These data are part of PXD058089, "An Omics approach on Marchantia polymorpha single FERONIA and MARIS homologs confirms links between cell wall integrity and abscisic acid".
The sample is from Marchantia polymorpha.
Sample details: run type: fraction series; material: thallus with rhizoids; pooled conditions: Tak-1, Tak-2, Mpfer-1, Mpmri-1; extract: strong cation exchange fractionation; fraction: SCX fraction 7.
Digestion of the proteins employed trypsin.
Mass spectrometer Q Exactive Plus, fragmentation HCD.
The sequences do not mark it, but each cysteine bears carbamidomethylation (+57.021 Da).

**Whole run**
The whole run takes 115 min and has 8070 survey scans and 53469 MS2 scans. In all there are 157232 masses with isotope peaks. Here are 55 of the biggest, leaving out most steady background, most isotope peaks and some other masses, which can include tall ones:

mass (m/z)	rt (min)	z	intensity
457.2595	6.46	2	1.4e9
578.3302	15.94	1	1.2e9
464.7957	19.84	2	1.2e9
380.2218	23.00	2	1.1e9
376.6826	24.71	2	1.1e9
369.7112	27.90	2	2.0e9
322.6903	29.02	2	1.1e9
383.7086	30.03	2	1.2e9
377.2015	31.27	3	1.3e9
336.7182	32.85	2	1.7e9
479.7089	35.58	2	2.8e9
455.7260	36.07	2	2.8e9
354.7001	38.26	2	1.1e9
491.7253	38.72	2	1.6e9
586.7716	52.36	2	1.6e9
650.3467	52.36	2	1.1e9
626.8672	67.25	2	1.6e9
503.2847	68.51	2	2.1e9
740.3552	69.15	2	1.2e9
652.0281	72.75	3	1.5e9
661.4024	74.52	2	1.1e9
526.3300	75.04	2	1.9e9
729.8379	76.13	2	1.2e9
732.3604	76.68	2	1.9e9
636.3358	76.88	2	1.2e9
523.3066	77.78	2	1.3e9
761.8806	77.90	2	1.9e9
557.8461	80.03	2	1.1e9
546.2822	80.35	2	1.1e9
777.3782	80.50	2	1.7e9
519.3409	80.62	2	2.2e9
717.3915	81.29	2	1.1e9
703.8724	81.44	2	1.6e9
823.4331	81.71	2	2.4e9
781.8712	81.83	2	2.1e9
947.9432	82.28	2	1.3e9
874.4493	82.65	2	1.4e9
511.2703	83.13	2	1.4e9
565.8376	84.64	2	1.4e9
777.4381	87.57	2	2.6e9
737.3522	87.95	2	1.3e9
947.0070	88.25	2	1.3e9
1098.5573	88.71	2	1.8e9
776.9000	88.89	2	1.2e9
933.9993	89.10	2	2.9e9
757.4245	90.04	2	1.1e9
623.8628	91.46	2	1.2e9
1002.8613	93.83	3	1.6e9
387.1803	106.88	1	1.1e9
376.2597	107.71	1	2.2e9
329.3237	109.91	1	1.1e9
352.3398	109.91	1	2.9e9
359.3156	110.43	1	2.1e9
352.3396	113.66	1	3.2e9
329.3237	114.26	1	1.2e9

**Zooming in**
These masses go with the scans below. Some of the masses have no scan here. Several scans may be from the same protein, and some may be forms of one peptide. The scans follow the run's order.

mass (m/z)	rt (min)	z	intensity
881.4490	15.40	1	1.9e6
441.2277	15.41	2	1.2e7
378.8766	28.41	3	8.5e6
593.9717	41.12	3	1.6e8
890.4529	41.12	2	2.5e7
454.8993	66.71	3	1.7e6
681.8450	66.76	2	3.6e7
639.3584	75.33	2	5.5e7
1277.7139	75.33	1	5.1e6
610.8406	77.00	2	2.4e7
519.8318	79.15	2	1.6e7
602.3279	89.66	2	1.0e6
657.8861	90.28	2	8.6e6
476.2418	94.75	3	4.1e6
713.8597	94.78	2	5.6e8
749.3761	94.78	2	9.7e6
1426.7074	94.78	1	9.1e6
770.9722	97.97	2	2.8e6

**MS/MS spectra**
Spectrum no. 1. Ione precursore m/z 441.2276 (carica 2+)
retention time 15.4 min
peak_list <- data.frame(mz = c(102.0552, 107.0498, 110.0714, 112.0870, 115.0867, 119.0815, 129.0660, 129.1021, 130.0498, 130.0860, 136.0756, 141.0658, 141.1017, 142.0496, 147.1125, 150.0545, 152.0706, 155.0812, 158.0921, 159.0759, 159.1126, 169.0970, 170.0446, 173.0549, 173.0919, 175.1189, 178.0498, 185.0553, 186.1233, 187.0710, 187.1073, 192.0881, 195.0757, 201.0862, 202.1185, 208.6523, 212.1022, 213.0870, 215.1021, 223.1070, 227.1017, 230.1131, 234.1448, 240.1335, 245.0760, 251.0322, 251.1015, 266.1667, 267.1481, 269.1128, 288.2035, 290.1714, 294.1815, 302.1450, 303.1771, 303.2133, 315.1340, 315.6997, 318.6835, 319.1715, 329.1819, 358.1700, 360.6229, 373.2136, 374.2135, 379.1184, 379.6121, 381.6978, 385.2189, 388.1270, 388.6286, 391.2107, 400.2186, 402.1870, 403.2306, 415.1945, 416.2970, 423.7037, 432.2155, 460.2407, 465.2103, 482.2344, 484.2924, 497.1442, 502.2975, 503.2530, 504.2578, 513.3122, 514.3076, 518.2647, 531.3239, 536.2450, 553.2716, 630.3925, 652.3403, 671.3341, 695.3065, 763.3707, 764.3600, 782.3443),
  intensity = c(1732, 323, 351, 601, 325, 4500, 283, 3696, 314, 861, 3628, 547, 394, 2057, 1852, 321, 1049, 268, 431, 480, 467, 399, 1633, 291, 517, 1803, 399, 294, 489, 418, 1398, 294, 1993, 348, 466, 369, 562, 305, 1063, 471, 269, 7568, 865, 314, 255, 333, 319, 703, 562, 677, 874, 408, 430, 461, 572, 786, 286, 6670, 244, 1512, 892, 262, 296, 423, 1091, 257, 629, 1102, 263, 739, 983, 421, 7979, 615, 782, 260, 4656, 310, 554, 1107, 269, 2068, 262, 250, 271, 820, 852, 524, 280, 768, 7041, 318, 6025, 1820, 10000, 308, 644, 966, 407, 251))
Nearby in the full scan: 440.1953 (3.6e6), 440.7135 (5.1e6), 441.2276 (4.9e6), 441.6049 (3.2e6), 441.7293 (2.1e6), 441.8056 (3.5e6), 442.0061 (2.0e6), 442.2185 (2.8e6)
Identified fragments: y1 175.1189, y3 319.1715, y4 482.2344, y5 553.2716, y6 652.3403, b2 230.1131, b3 329.1819, b4 400.2186, y1-NH3 158.0921, y3-NH3 302.1450, y4-NH3 465.2103, y5-NH3 536.2450, y7-NH3 763.3707, y7-H2O²⁺ 381.6978, b2-H2O 212.1022, b2-NH3 213.0870, a2 202.1185, immonium R-NH3 112.0870, immonium Y 136.0756
Rank 1: TQVAYGSR
ID confidence: firm
Source protein: Sedoheptulose-1,7-bisphosphatase, chloroplastic (AXG93_868s1570, A0A176VK27)

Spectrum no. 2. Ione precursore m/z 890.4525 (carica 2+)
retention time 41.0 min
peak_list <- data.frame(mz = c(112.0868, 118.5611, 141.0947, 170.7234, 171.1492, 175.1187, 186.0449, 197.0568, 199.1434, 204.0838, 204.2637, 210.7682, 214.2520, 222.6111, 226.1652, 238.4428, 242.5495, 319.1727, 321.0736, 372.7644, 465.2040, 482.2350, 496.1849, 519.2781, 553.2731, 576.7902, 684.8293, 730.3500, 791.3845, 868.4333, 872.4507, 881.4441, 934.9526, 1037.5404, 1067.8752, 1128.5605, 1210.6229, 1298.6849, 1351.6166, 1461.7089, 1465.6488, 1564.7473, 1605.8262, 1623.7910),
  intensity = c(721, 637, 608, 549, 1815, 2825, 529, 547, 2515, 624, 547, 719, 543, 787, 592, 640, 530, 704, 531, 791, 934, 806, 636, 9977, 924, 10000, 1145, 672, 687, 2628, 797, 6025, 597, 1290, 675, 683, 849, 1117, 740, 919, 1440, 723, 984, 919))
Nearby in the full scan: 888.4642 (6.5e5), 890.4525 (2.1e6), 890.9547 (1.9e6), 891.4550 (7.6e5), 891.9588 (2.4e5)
Relative to scan 1, the neutral mass is about 898.45 Da heavier. Shared peaks include that scan's y1, y3, y4 and y5. Shifted by that mass: scan 1's b2 to 1128.5605 (b10 here).
Identified fragments: y1 175.1187, y3 319.1727, y4 482.2350, y5 553.2731, y8 881.4441, y9 1037.5404, y9²⁺ 519.2781, y10²⁺ 576.7902, y12²⁺ 684.8293, y14²⁺ 791.3845, b2 199.1434, b10 1128.5605, y4-NH3 465.2040, y12-NH3 1351.6166, y13-NH3 1465.6488, y14-NH3 1564.7473, a2 171.1492, immonium R-NH3 112.0868
Rank 1: VVVNTDDRTQVAYGSR
ID confidence: firm
Source protein: Sedoheptulose-1,7-bisphosphatase, chloroplastic (AXG93_868s1570, A0A176VK27)

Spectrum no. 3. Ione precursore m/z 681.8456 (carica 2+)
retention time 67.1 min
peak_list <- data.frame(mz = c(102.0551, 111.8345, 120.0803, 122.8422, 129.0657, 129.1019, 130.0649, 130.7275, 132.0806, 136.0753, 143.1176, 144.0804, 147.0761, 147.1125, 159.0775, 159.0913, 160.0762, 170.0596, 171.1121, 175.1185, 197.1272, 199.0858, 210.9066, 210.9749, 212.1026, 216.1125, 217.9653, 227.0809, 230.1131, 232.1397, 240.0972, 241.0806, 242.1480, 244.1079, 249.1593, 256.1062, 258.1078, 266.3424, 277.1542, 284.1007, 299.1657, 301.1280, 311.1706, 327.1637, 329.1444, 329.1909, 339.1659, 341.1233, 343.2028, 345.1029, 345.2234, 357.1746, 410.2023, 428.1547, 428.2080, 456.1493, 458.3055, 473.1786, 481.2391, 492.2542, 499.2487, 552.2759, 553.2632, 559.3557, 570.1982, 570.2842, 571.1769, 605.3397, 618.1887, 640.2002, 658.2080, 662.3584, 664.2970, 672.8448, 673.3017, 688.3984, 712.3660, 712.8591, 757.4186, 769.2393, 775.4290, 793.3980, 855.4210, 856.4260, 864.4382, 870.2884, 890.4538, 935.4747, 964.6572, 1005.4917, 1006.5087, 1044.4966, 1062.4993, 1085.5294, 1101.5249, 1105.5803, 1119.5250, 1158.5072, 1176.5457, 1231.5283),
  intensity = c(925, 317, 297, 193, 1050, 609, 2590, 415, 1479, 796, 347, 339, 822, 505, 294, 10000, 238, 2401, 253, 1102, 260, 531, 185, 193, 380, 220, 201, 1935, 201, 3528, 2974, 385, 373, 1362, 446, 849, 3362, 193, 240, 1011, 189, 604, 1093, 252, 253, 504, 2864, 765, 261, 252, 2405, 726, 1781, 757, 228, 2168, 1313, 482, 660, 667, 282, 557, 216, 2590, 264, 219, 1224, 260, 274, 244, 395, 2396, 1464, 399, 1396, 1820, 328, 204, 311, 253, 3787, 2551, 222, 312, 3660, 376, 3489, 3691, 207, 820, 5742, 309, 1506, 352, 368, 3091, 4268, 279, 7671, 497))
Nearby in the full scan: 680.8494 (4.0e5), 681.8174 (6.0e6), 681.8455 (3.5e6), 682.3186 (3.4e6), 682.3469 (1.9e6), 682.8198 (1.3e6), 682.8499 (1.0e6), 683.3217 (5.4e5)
Identified fragments: y1 175.1185, y3 329.1909, y4 492.2542, y5 605.3397, y6 662.3584, y7 793.3980, y8 864.4382, y9 935.4747, y10 1006.5087, y11 1105.5803, b2 258.1078, b3 357.1746, b4 428.2080, b5 499.2487, b6 570.2842, b2-H2O 240.0972, b2-NH3 241.0806, b3-H2O 339.1659, b4-H2O 410.2023, b5-H2O 481.2391, b6-H2O 552.2759, b6-NH3 553.2632, a1 102.0551, a2 230.1131, parent-H2O²⁺ 672.8448, int. VAA 242.1480, immonium Y 136.0753
Rank 1: EQVAAAMGIYGPR
ID confidence: firm
Source protein: Sedoheptulose-1,7-bisphosphatase, chloroplastic (AXG93_868s1570, A0A176VK27)
Probably mixed in: WGGGDDSETLLGR (2+, m/z 681.82): y2 232.1397, b2 244.1079, b3 301.1280, y3 345.2234, y4 458.3055, b5 473.1786, y5 559.3557, y6 688.3984, y7 775.4290, y8 890.4538, y10 1062.4993, y11 1119.5250, y12 1176.5457

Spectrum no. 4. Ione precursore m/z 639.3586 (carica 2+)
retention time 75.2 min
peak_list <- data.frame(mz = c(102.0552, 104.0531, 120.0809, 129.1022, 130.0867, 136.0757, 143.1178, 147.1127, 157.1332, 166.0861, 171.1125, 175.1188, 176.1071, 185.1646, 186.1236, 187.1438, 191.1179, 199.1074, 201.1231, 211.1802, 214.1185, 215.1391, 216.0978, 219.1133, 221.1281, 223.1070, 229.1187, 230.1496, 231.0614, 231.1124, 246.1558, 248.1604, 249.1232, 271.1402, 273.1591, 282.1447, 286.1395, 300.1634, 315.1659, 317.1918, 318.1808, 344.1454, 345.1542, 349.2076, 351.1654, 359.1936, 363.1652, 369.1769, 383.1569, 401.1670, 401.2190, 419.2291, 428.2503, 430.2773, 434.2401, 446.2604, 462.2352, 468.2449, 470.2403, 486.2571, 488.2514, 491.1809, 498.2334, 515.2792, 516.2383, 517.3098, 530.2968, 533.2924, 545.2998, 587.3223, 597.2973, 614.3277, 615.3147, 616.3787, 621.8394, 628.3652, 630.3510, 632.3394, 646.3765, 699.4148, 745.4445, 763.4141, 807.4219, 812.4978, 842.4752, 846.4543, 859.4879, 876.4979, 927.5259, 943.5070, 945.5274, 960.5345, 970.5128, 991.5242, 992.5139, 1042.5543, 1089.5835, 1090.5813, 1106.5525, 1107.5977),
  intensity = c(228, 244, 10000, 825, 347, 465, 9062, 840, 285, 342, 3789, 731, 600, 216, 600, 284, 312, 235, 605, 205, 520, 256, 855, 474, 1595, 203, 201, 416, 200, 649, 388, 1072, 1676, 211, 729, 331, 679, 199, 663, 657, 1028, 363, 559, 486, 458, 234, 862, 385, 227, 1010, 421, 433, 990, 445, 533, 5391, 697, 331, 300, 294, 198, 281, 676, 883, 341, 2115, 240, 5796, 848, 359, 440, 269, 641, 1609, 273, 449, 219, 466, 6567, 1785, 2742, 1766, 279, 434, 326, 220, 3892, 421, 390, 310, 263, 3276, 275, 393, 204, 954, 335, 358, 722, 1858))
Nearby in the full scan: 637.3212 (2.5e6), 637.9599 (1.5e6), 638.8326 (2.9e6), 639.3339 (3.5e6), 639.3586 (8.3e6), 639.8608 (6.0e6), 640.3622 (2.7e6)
Identified fragments: y1 147.1127, y2 248.1604, y3 349.2076, y4 446.2604, y5 533.2924, y6 646.3765, y7 745.4445, y8 859.4879, y9 960.5345, y10 1107.5977, b2 171.1125, b3 318.1808, b4 419.2291, b6 632.3394, y1-H2O 129.1022, y1-NH3 130.0867, y2-H2O 230.1496, y4-H2O 428.2503, y5-H2O 515.2792, y6-H2O 628.3652, y9-NH3 943.5070, y10-H2O 1089.5835, y10-NH3 1090.5813, y10-H2O²⁺ 545.2998, b4-H2O 401.2190, b6-H2O 614.3277, b6-NH3 615.3147, a2 143.1178, parent-H2O²⁺ 630.3510, int. NV-CO 186.1236, int. PT 199.1074, int. IS 201.1231, int. NV 214.1185, int. TN 216.0978, int. FT-CO 221.1281, int. FT-H2O 231.1124, int. FT 249.1232, int. TNV 315.1659, int. FTN-H2O 345.1542, int. FTN 363.1652, int. FTNV 462.2352, immonium F 120.0809
Rank 1: GIFTNVISPTTK
ID confidence: firm
Source protein: Sedoheptulose-1,7-bisphosphatase, chloroplastic (AXG93_868s1570, A0A176VK27)
Probably mixed in: GIDDIM[+15.9949]VSLAAR (2+, m/z 638.83): y1 175.1188, y2 246.1558, b3 286.1395, y3 317.1918, b4 401.1670, y4 430.2773, y5 517.3098, y6 616.3787, y7 763.4141, y8 876.4979, y9 991.5242, y10 1106.5525

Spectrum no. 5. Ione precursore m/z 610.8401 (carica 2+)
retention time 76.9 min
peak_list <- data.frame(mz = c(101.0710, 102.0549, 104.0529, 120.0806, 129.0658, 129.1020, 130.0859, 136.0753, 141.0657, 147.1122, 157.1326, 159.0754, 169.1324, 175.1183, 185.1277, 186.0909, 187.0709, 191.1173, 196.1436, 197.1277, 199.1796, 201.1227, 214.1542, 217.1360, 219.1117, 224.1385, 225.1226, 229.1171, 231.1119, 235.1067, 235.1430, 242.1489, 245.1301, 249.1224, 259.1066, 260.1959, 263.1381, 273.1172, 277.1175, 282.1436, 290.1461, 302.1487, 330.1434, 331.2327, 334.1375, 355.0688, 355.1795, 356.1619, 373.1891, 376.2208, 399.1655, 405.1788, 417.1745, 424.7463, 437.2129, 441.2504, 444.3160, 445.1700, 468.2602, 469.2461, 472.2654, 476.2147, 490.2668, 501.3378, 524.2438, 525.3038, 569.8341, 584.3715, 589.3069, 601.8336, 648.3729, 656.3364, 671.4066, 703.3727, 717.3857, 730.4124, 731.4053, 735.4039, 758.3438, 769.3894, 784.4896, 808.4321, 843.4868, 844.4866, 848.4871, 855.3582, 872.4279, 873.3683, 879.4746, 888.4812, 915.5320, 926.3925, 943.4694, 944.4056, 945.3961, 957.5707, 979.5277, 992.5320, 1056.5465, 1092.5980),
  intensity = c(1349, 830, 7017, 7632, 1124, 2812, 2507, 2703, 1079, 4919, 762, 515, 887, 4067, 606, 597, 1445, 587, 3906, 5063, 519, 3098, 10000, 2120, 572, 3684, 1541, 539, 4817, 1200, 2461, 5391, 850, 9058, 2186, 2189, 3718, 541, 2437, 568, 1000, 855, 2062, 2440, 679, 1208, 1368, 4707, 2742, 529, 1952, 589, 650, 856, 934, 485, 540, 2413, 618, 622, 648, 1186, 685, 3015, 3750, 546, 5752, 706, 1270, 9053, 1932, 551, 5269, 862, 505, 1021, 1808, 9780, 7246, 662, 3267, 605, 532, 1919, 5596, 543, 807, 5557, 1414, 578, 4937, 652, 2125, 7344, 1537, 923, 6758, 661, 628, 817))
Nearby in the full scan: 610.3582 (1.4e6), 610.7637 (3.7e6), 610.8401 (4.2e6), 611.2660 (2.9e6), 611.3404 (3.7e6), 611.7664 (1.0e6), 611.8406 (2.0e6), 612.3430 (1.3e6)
Identified fragments: y1 147.1122, y2 260.1959, y3 331.2327, y4 444.3160, y5 501.3378, y6 648.3729, y7 735.4039, y8 848.4871, y8²⁺ 424.7463, y9 979.5277, y9²⁺ 490.2668, b2 242.1489, b3 373.1891, y1-H2O 129.1020, y1-NH3 130.0859, y6-CH4SO 584.3715, y7-CH4SO 671.4066, y8-CH4SO 784.4896, y9-CH4SO 915.5320, b2-H2O 224.1385, b2-NH3 225.1226, b3-H2O 355.1795, b3-NH3 356.1619, b4-H2O 468.2602, b4-NH3 469.2461, b6-CH4SO 656.3364, b8-H2O 872.4279, b9-H2O 943.4694, b10-H2O 1056.5465, a1 101.0710, a2 214.1542, parent-H2O²⁺ 601.8336, int. LSM[+15.9949]G 405.1788, immonium M 104.0529
Rank 1: QLMLSM[+15.9949]GLAIK
ID confidence: firm
Source protein: Sedoheptulose-1,7-bisphosphatase, chloroplastic (AXG93_868s1570, A0A176VK27)

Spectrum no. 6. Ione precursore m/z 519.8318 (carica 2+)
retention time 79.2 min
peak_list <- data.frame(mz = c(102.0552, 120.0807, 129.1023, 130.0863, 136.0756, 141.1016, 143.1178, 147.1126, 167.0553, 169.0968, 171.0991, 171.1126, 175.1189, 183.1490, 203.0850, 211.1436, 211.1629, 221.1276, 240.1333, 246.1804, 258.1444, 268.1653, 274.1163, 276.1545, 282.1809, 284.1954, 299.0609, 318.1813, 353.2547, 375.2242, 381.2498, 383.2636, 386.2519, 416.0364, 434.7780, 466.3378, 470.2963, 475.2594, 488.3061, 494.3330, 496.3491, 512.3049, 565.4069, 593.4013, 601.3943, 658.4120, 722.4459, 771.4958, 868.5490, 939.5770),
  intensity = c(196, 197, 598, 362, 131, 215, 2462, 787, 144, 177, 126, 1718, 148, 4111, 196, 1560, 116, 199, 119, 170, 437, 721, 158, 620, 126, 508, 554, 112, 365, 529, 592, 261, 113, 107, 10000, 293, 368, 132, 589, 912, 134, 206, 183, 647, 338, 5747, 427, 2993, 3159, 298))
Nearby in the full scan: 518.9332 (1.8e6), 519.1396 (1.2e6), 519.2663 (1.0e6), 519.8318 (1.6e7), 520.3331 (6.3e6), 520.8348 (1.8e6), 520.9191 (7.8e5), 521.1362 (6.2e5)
Identified fragments: y1 147.1126, y2 276.1545, y3 375.2242, y4 488.3061, y5 601.3943, y6 658.4120, y7 771.4958, y7²⁺ 386.2519, y8 868.5490, y8²⁺ 434.7780, y9 939.5770, y9²⁺ 470.2963, b2 171.1126, b3 268.1653, b4 381.2498, y1-H2O 129.1023, y1-NH3 130.0863, y2-H2O 258.1444, a2 143.1178, a4 353.2547, int. AP-CO 141.1016, int. AP 169.0968, int. PL-CO 183.1490, int. PL 211.1436, int. APL 282.1809, int. LGL 284.1954, int. GLLV 383.2636, int. PLGLL 494.3330, int. PLGLLV 593.4013, immonium E 102.0552
Rank 1: VAPLGLLVEK
ID confidence: firm
Source protein: Sedoheptulose-1,7-bisphosphatase, chloroplastic (AXG93_868s1570, A0A176VK27)

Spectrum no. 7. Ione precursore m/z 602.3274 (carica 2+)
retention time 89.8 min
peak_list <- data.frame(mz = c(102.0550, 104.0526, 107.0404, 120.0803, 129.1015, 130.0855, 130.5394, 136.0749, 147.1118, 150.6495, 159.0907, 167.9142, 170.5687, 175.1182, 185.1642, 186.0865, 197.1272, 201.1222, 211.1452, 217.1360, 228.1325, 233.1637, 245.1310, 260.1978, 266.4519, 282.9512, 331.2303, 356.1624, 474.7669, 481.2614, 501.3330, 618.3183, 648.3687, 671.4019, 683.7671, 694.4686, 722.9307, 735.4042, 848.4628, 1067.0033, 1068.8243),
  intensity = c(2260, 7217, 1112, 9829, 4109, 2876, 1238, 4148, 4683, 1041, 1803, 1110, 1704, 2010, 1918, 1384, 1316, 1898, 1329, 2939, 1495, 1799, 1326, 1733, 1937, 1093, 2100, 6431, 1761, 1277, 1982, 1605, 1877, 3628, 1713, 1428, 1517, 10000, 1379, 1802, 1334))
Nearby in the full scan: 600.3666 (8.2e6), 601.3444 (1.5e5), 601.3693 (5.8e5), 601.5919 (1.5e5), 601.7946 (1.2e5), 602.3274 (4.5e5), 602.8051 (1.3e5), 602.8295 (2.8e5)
Against scan 5, the neutral mass is about 17.03 Da lighter. Shared peaks include scan 5's y1, y2, y3, y5, y6 and y7. Moved by the same mass: scan 5's b3 to 356.1624.
Identified fragments: y1 147.1118, y2 260.1978, y3 331.2303, y5 501.3330, y6 648.3687, y7 735.4042, b3 356.1624, y1-H2O 129.1015, y1-NH3 130.0855, y7-CH4SO 671.4019, y9-H2O²⁺ 481.2614, a2 197.1272, immonium M 104.0526
Rank 1: [-17.0265]-QLMLSM[+15.9949]GLAIK
ID confidence: firm
Source protein: Sedoheptulose-1,7-bisphosphatase, chloroplastic (AXG93_868s1570, A0A176VK27)

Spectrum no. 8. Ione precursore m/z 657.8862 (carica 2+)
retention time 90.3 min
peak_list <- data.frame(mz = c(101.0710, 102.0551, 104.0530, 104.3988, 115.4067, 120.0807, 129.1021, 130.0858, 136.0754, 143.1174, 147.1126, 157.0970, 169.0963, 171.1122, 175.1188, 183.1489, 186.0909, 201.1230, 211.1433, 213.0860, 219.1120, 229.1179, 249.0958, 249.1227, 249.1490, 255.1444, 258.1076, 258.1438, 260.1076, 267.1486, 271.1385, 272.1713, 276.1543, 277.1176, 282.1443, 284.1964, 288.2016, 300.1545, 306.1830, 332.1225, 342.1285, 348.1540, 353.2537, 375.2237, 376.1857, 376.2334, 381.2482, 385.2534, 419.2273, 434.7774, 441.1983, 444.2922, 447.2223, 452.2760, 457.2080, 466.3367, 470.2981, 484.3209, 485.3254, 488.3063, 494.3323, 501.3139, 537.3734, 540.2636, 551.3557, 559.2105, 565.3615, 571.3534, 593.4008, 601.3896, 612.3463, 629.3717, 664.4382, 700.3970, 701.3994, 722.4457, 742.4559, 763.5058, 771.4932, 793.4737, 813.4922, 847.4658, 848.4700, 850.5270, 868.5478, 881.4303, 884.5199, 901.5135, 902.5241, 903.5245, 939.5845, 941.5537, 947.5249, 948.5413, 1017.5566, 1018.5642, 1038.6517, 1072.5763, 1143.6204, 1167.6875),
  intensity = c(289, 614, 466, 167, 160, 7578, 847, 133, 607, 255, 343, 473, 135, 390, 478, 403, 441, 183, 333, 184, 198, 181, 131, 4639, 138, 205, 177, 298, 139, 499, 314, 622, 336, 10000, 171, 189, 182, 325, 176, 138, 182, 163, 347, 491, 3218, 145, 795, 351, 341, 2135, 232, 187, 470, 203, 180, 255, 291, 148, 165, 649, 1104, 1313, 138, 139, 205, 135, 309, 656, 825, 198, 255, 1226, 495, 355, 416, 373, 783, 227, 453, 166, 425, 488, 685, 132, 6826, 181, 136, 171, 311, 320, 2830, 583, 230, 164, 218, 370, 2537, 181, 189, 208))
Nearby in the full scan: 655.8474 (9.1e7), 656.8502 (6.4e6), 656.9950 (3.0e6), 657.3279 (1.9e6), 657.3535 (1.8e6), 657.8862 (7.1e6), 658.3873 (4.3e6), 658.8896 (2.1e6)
Compared with scan 6, the neutral mass is about 276.11 Da heavier. Shared peaks include scan 6's y3, y4, y5, y7, y8, y8²⁺, y9 and y9²⁺. Moved by the same mass: scan 6's b2 to 447.2223 (b4 here).
Identified fragments: y1 147.1126, y2 276.1543, y3 375.2237, y4 488.3063, y5 601.3896, y7 771.4932, y8 868.5478, y8²⁺ 434.7774, y9 939.5845, y9²⁺ 470.2981, y10 1038.6517, y11 1167.6875, b2 277.1176, b3 376.1857, b4 447.2223, y1-H2O 129.1021, y1-NH3 130.0858, y2-H2O 258.1438, a2 249.1227, a4 419.2273, int. VA-CO 143.1174, int. AP 169.0963, int. VA 171.1122, int. PL-CO 183.1489, int. EV-CO 201.1230, int. PL 211.1433, int. EV 229.1179, int. EVA-H2O 282.1443, int. LGL 284.1964, int. EVA 300.1545, int. VAPL 381.2482, int. PLGLL 494.3323, int. PLGLLV 593.4008, immonium E 102.0551, immonium F 120.0807
Rank 1: FEVAPLGLLVEK
ID confidence: firm
Source protein: Sedoheptulose-1,7-bisphosphatase, chloroplastic (AXG93_868s1570, A0A176VK27)

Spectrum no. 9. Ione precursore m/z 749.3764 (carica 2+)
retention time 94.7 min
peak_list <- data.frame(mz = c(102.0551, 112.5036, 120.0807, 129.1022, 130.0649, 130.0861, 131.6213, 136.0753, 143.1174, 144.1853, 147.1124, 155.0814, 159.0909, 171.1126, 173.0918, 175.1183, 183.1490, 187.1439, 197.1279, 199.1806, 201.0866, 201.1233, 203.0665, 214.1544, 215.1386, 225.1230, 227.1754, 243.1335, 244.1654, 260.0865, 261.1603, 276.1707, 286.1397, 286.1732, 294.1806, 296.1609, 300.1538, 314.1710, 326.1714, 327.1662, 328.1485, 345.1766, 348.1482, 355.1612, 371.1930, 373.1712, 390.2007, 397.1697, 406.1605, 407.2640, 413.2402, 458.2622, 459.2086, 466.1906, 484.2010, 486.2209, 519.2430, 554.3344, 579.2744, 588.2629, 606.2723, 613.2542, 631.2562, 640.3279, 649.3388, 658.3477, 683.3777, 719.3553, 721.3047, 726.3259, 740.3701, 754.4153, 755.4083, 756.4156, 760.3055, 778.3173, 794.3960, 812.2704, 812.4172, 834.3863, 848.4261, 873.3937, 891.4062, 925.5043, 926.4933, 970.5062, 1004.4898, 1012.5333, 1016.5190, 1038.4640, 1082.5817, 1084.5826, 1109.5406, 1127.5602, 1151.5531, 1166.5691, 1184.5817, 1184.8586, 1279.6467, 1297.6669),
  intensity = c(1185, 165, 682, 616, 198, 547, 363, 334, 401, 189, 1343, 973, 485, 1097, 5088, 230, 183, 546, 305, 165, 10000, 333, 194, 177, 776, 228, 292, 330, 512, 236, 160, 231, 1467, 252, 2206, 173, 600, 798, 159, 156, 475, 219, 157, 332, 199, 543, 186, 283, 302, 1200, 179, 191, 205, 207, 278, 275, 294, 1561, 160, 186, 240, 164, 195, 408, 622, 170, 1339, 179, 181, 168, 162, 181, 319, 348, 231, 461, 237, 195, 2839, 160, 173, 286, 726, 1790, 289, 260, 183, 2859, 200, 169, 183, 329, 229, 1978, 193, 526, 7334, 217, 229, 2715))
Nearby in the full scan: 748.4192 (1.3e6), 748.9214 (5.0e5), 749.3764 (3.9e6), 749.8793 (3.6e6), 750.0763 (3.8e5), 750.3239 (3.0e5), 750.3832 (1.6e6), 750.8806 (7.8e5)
Identified fragments: y1 147.1124, y2 294.1806, y3 407.2640, y4 554.3344, y5 683.3777, y6 812.4172, y7 925.5043, y8 1012.5333, y9 1127.5602, y10 1184.5817, y11 1297.6669, y11²⁺ 649.3388, b2 201.0866, b3 314.1710, b4 371.1930, b5 486.2209, y1-H2O 129.1022, y1-NH3 130.0861, y2-H2O 276.1707, y9-H2O 1109.5406, y10-H2O 1166.5691, y11-H2O 1279.6467, y11-H2O²⁺ 640.3279, b3-H2O 296.1609, a2 173.0918, a3 286.1732, parent-H2O²⁺ 740.3701, int. LG-CO 143.1174, int. LG 171.1126, int. SL 201.1233, int. DS 203.0665, int. EL-CO 215.1386, int. EL-H2O 225.1230, int. EL 243.1335, int. GDS 260.0865, int. FL 261.1603, int. LGD 286.1397, int. ELG 300.1538, int. LGDS 373.1712, int. EFL 390.2007, int. EEF 406.1605, int. SLEE 459.2086, int. LEEF 519.2430, immonium E 102.0551, immonium F 120.0807
Rank 1: AELGDSLEEFLFK
ID confidence: firm
Source protein: Sedoheptulose-1,7-bisphosphatase, chloroplastic (AXG93_868s1570, A0A176VK27)

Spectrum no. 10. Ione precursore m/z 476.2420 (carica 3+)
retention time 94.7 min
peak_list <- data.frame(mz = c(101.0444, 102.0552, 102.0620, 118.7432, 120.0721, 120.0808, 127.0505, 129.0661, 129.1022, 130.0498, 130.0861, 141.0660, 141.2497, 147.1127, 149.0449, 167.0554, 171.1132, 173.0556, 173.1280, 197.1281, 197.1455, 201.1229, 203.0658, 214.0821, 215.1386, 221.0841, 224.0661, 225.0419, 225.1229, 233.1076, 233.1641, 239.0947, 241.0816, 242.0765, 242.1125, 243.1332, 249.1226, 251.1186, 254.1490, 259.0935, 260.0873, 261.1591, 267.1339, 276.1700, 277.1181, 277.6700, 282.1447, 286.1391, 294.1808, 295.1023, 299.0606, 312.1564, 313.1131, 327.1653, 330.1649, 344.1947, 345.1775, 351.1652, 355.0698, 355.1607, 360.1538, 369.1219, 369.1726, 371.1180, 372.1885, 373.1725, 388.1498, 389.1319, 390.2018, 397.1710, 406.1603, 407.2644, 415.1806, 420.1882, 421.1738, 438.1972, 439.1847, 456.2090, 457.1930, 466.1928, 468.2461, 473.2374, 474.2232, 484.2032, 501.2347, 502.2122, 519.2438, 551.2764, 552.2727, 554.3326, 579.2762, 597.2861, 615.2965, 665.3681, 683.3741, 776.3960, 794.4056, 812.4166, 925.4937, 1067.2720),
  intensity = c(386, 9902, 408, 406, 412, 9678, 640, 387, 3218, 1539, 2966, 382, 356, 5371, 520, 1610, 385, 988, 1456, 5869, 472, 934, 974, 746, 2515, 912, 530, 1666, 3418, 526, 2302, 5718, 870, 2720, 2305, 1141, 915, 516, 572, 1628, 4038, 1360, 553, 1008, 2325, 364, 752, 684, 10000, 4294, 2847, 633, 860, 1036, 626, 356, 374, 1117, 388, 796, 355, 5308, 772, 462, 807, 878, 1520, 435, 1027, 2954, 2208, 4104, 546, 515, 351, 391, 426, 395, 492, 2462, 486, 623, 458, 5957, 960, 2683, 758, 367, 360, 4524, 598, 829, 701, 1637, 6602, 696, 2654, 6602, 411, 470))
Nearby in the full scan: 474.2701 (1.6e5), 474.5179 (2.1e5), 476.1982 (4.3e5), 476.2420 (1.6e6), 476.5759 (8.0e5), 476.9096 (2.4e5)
Relative to scan 9, the neutral mass is about 71.03 Da lighter. The two peak together, so the shorter may have broken off the longer in the ion source. The peaks in common include scan 9's y1, y2, y3, y4, y5, y6 and y7. Moved by the same mass: scan 9's b3 to 243.1332 (b2 here), b5 to 415.1806 (b4 here).
Identified fragments: y1 147.1127, y2 294.1808, y3 407.2644, y4 554.3326, y4²⁺ 277.6700, y5 683.3741, y6 812.4166, y7 925.4937, b2 243.1332, b4 415.1806, b5 502.2122, b6 615.2965, y1-H2O 129.1022, y1-NH3 130.0861, y2-H2O 276.1700, y5-H2O 665.3681, y6-H2O 794.4056, b2-H2O 225.1229, b3-H2O 282.1447, b4-H2O 397.1710, b5-H2O 484.2032, b6-H2O 597.2861, a1 102.0552, a2 215.1386, int. LG 171.1132, int. GD 173.0556, int. SL-CO 173.1280, int. SL 201.1229, int. DS 203.0658, int. FL-CO 233.1641, int. EE-H2O 241.0816, int. GDS-H2O 242.0765, int. EF-CO 249.1226, int. EE 259.0935, int. GDS 260.0873, int. FL 261.1591, int. EF 277.1181, int. LGD 286.1391, int. SLE-H2O 312.1564, int. SLE 330.1649, int. EFL-H2O 372.1885, int. LGDS 373.1725, int. EEF-H2O 388.1498, int. EFL 390.2018, int. EEF 406.1603, int. LEEF 519.2438, immonium F 120.0808
Rank 1: ELGDSLEEFLFK
ID confidence: firm
Source protein: Sedoheptulose-1,7-bisphosphatase, chloroplastic (AXG93_868s1570, A0A176VK27)

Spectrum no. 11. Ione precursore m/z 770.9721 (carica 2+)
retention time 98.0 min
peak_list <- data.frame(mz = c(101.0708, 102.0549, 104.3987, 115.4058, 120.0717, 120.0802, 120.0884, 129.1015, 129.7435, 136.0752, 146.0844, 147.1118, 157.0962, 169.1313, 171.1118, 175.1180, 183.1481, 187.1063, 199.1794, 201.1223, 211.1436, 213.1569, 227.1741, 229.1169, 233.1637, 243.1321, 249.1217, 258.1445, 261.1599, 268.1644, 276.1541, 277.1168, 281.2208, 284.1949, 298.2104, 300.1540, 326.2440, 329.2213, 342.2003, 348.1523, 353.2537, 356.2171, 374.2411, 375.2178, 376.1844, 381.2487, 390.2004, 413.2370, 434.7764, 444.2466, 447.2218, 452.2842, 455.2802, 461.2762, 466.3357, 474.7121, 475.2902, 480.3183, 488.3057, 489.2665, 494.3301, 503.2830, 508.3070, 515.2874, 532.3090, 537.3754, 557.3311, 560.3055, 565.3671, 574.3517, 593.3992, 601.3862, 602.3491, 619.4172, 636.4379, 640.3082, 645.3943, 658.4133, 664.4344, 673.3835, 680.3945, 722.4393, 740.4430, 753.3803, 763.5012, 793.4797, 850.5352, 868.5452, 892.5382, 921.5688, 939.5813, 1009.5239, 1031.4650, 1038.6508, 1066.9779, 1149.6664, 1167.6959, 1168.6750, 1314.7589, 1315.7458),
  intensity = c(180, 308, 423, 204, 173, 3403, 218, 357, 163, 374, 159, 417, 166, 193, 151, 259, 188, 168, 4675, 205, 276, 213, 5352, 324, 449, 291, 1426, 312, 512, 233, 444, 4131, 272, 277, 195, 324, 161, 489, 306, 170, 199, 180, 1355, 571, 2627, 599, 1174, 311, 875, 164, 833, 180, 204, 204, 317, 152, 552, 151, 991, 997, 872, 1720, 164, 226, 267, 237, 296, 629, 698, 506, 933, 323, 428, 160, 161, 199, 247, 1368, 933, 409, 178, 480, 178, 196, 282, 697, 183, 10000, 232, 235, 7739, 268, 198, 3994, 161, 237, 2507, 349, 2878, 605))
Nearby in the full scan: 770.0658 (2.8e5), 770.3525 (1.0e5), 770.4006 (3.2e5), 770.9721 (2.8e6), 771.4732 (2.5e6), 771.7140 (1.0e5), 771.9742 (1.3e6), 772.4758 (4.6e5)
Relative to scan 8, the neutral mass is about 226.17 Da heavier. Shared peaks include scan 8's y3, y4, y5, y8, y8²⁺, y9, y10 and y11. Moved by the same mass: scan 8's b2 to 503.2830 (b4 here), b3 to 602.3491 (b5 here), b4 to 673.3835 (b6 here).
Identified fragments: y1 147.1118, y2 276.1541, y3 375.2178, y4 488.3057, y5 601.3862, y6 658.4133, y8 868.5452, y8²⁺ 434.7764, y9 939.5813, y10 1038.6508, y11 1167.6959, y12 1314.7589, b2 227.1741, b3 374.2411, b4 503.2830, b5 602.3491, b6 673.3835, y1-H2O 129.1015, y2-H2O 258.1445, y8-H2O 850.5352, y9-H2O 921.5688, a2 199.1794, a4 475.2902, a6 645.3943, int. VA 171.1118, int. PL-CO 183.1481, int. EV-CO 201.1223, int. PL 211.1436, int. LV 213.1569, int. EV 229.1169, int. LF-CO 233.1637, int. FE-CO 249.1217, int. LF 261.1599, int. VAP 268.1644, int. FE 277.1168, int. LGL 284.1949, int. EVA 300.1540, int. LLV 326.2440, int. LVE 342.2003, int. FEV 376.1844, int. VAPL 381.2487, int. LFE 390.2004, int. FEVA 447.2218, int. LLVE 455.2802, int. LFEV 489.2665, int. PLGLL 494.3301, int. PLGLLV 593.3992, immonium E 102.0549, immonium F 120.0802
Rank 1: LLFEVAPLGLLVEK
ID confidence: firm
Source protein: Sedoheptulose-1,7-bisphosphatase, chloroplastic (AXG93_868s1570, A0A176VK27)

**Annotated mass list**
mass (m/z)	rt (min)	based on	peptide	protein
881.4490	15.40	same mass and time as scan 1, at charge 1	TQVAYGSR	Sedoheptulose-1,7-bisphosphatase, chloroplastic (A0A176VK27)
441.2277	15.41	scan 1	TQVAYGSR	Sedoheptulose-1,7-bisphosphatase, chloroplastic (A0A176VK27)
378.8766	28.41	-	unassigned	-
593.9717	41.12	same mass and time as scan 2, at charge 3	VVVNTDDRTQVAYGSR	Sedoheptulose-1,7-bisphosphatase, chloroplastic (A0A176VK27)
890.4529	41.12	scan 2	VVVNTDDRTQVAYGSR	Sedoheptulose-1,7-bisphosphatase, chloroplastic (A0A176VK27)
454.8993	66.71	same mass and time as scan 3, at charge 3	EQVAAAMGIYGPR	Sedoheptulose-1,7-bisphosphatase, chloroplastic (A0A176VK27)
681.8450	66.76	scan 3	EQVAAAMGIYGPR	Sedoheptulose-1,7-bisphosphatase, chloroplastic (A0A176VK27)
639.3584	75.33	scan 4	GIFTNVISPTTK	Sedoheptulose-1,7-bisphosphatase, chloroplastic (A0A176VK27)
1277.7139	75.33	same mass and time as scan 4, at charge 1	GIFTNVISPTTK	Sedoheptulose-1,7-bisphosphatase, chloroplastic (A0A176VK27)
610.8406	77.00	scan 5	QLMLSM[+15.9949]GLAIK	Sedoheptulose-1,7-bisphosphatase, chloroplastic (A0A176VK27)
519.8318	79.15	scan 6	VAPLGLLVEK	Sedoheptulose-1,7-bisphosphatase, chloroplastic (A0A176VK27)
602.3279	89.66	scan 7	[-17.0265]-QLMLSM[+15.9949]GLAIK	Sedoheptulose-1,7-bisphosphatase, chloroplastic (A0A176VK27)
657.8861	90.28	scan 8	FEVAPLGLLVEK	Sedoheptulose-1,7-bisphosphatase, chloroplastic (A0A176VK27)
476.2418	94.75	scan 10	ELGDSLEEFLFK	Sedoheptulose-1,7-bisphosphatase, chloroplastic (A0A176VK27)
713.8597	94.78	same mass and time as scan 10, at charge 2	ELGDSLEEFLFK	Sedoheptulose-1,7-bisphosphatase, chloroplastic (A0A176VK27)
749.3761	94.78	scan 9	AELGDSLEEFLFK	Sedoheptulose-1,7-bisphosphatase, chloroplastic (A0A176VK27)
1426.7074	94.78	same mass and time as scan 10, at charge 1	ELGDSLEEFLFK	Sedoheptulose-1,7-bisphosphatase, chloroplastic (A0A176VK27)
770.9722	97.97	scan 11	LLFEVAPLGLLVEK	Sedoheptulose-1,7-bisphosphatase, chloroplastic (A0A176VK27)

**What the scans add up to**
- Scans 1, 2, 3, 4, 5, 6, 7, 8, 9, 10 and 11: 10 peptides of Sedoheptulose-1,7-bisphosphatase, chloroplastic (AXG93_868s1570, A0A176VK27). These scans cover residues 78-90, 99-109, 214-226, 312-323, 328-341 and 357-372 of its 396 residues.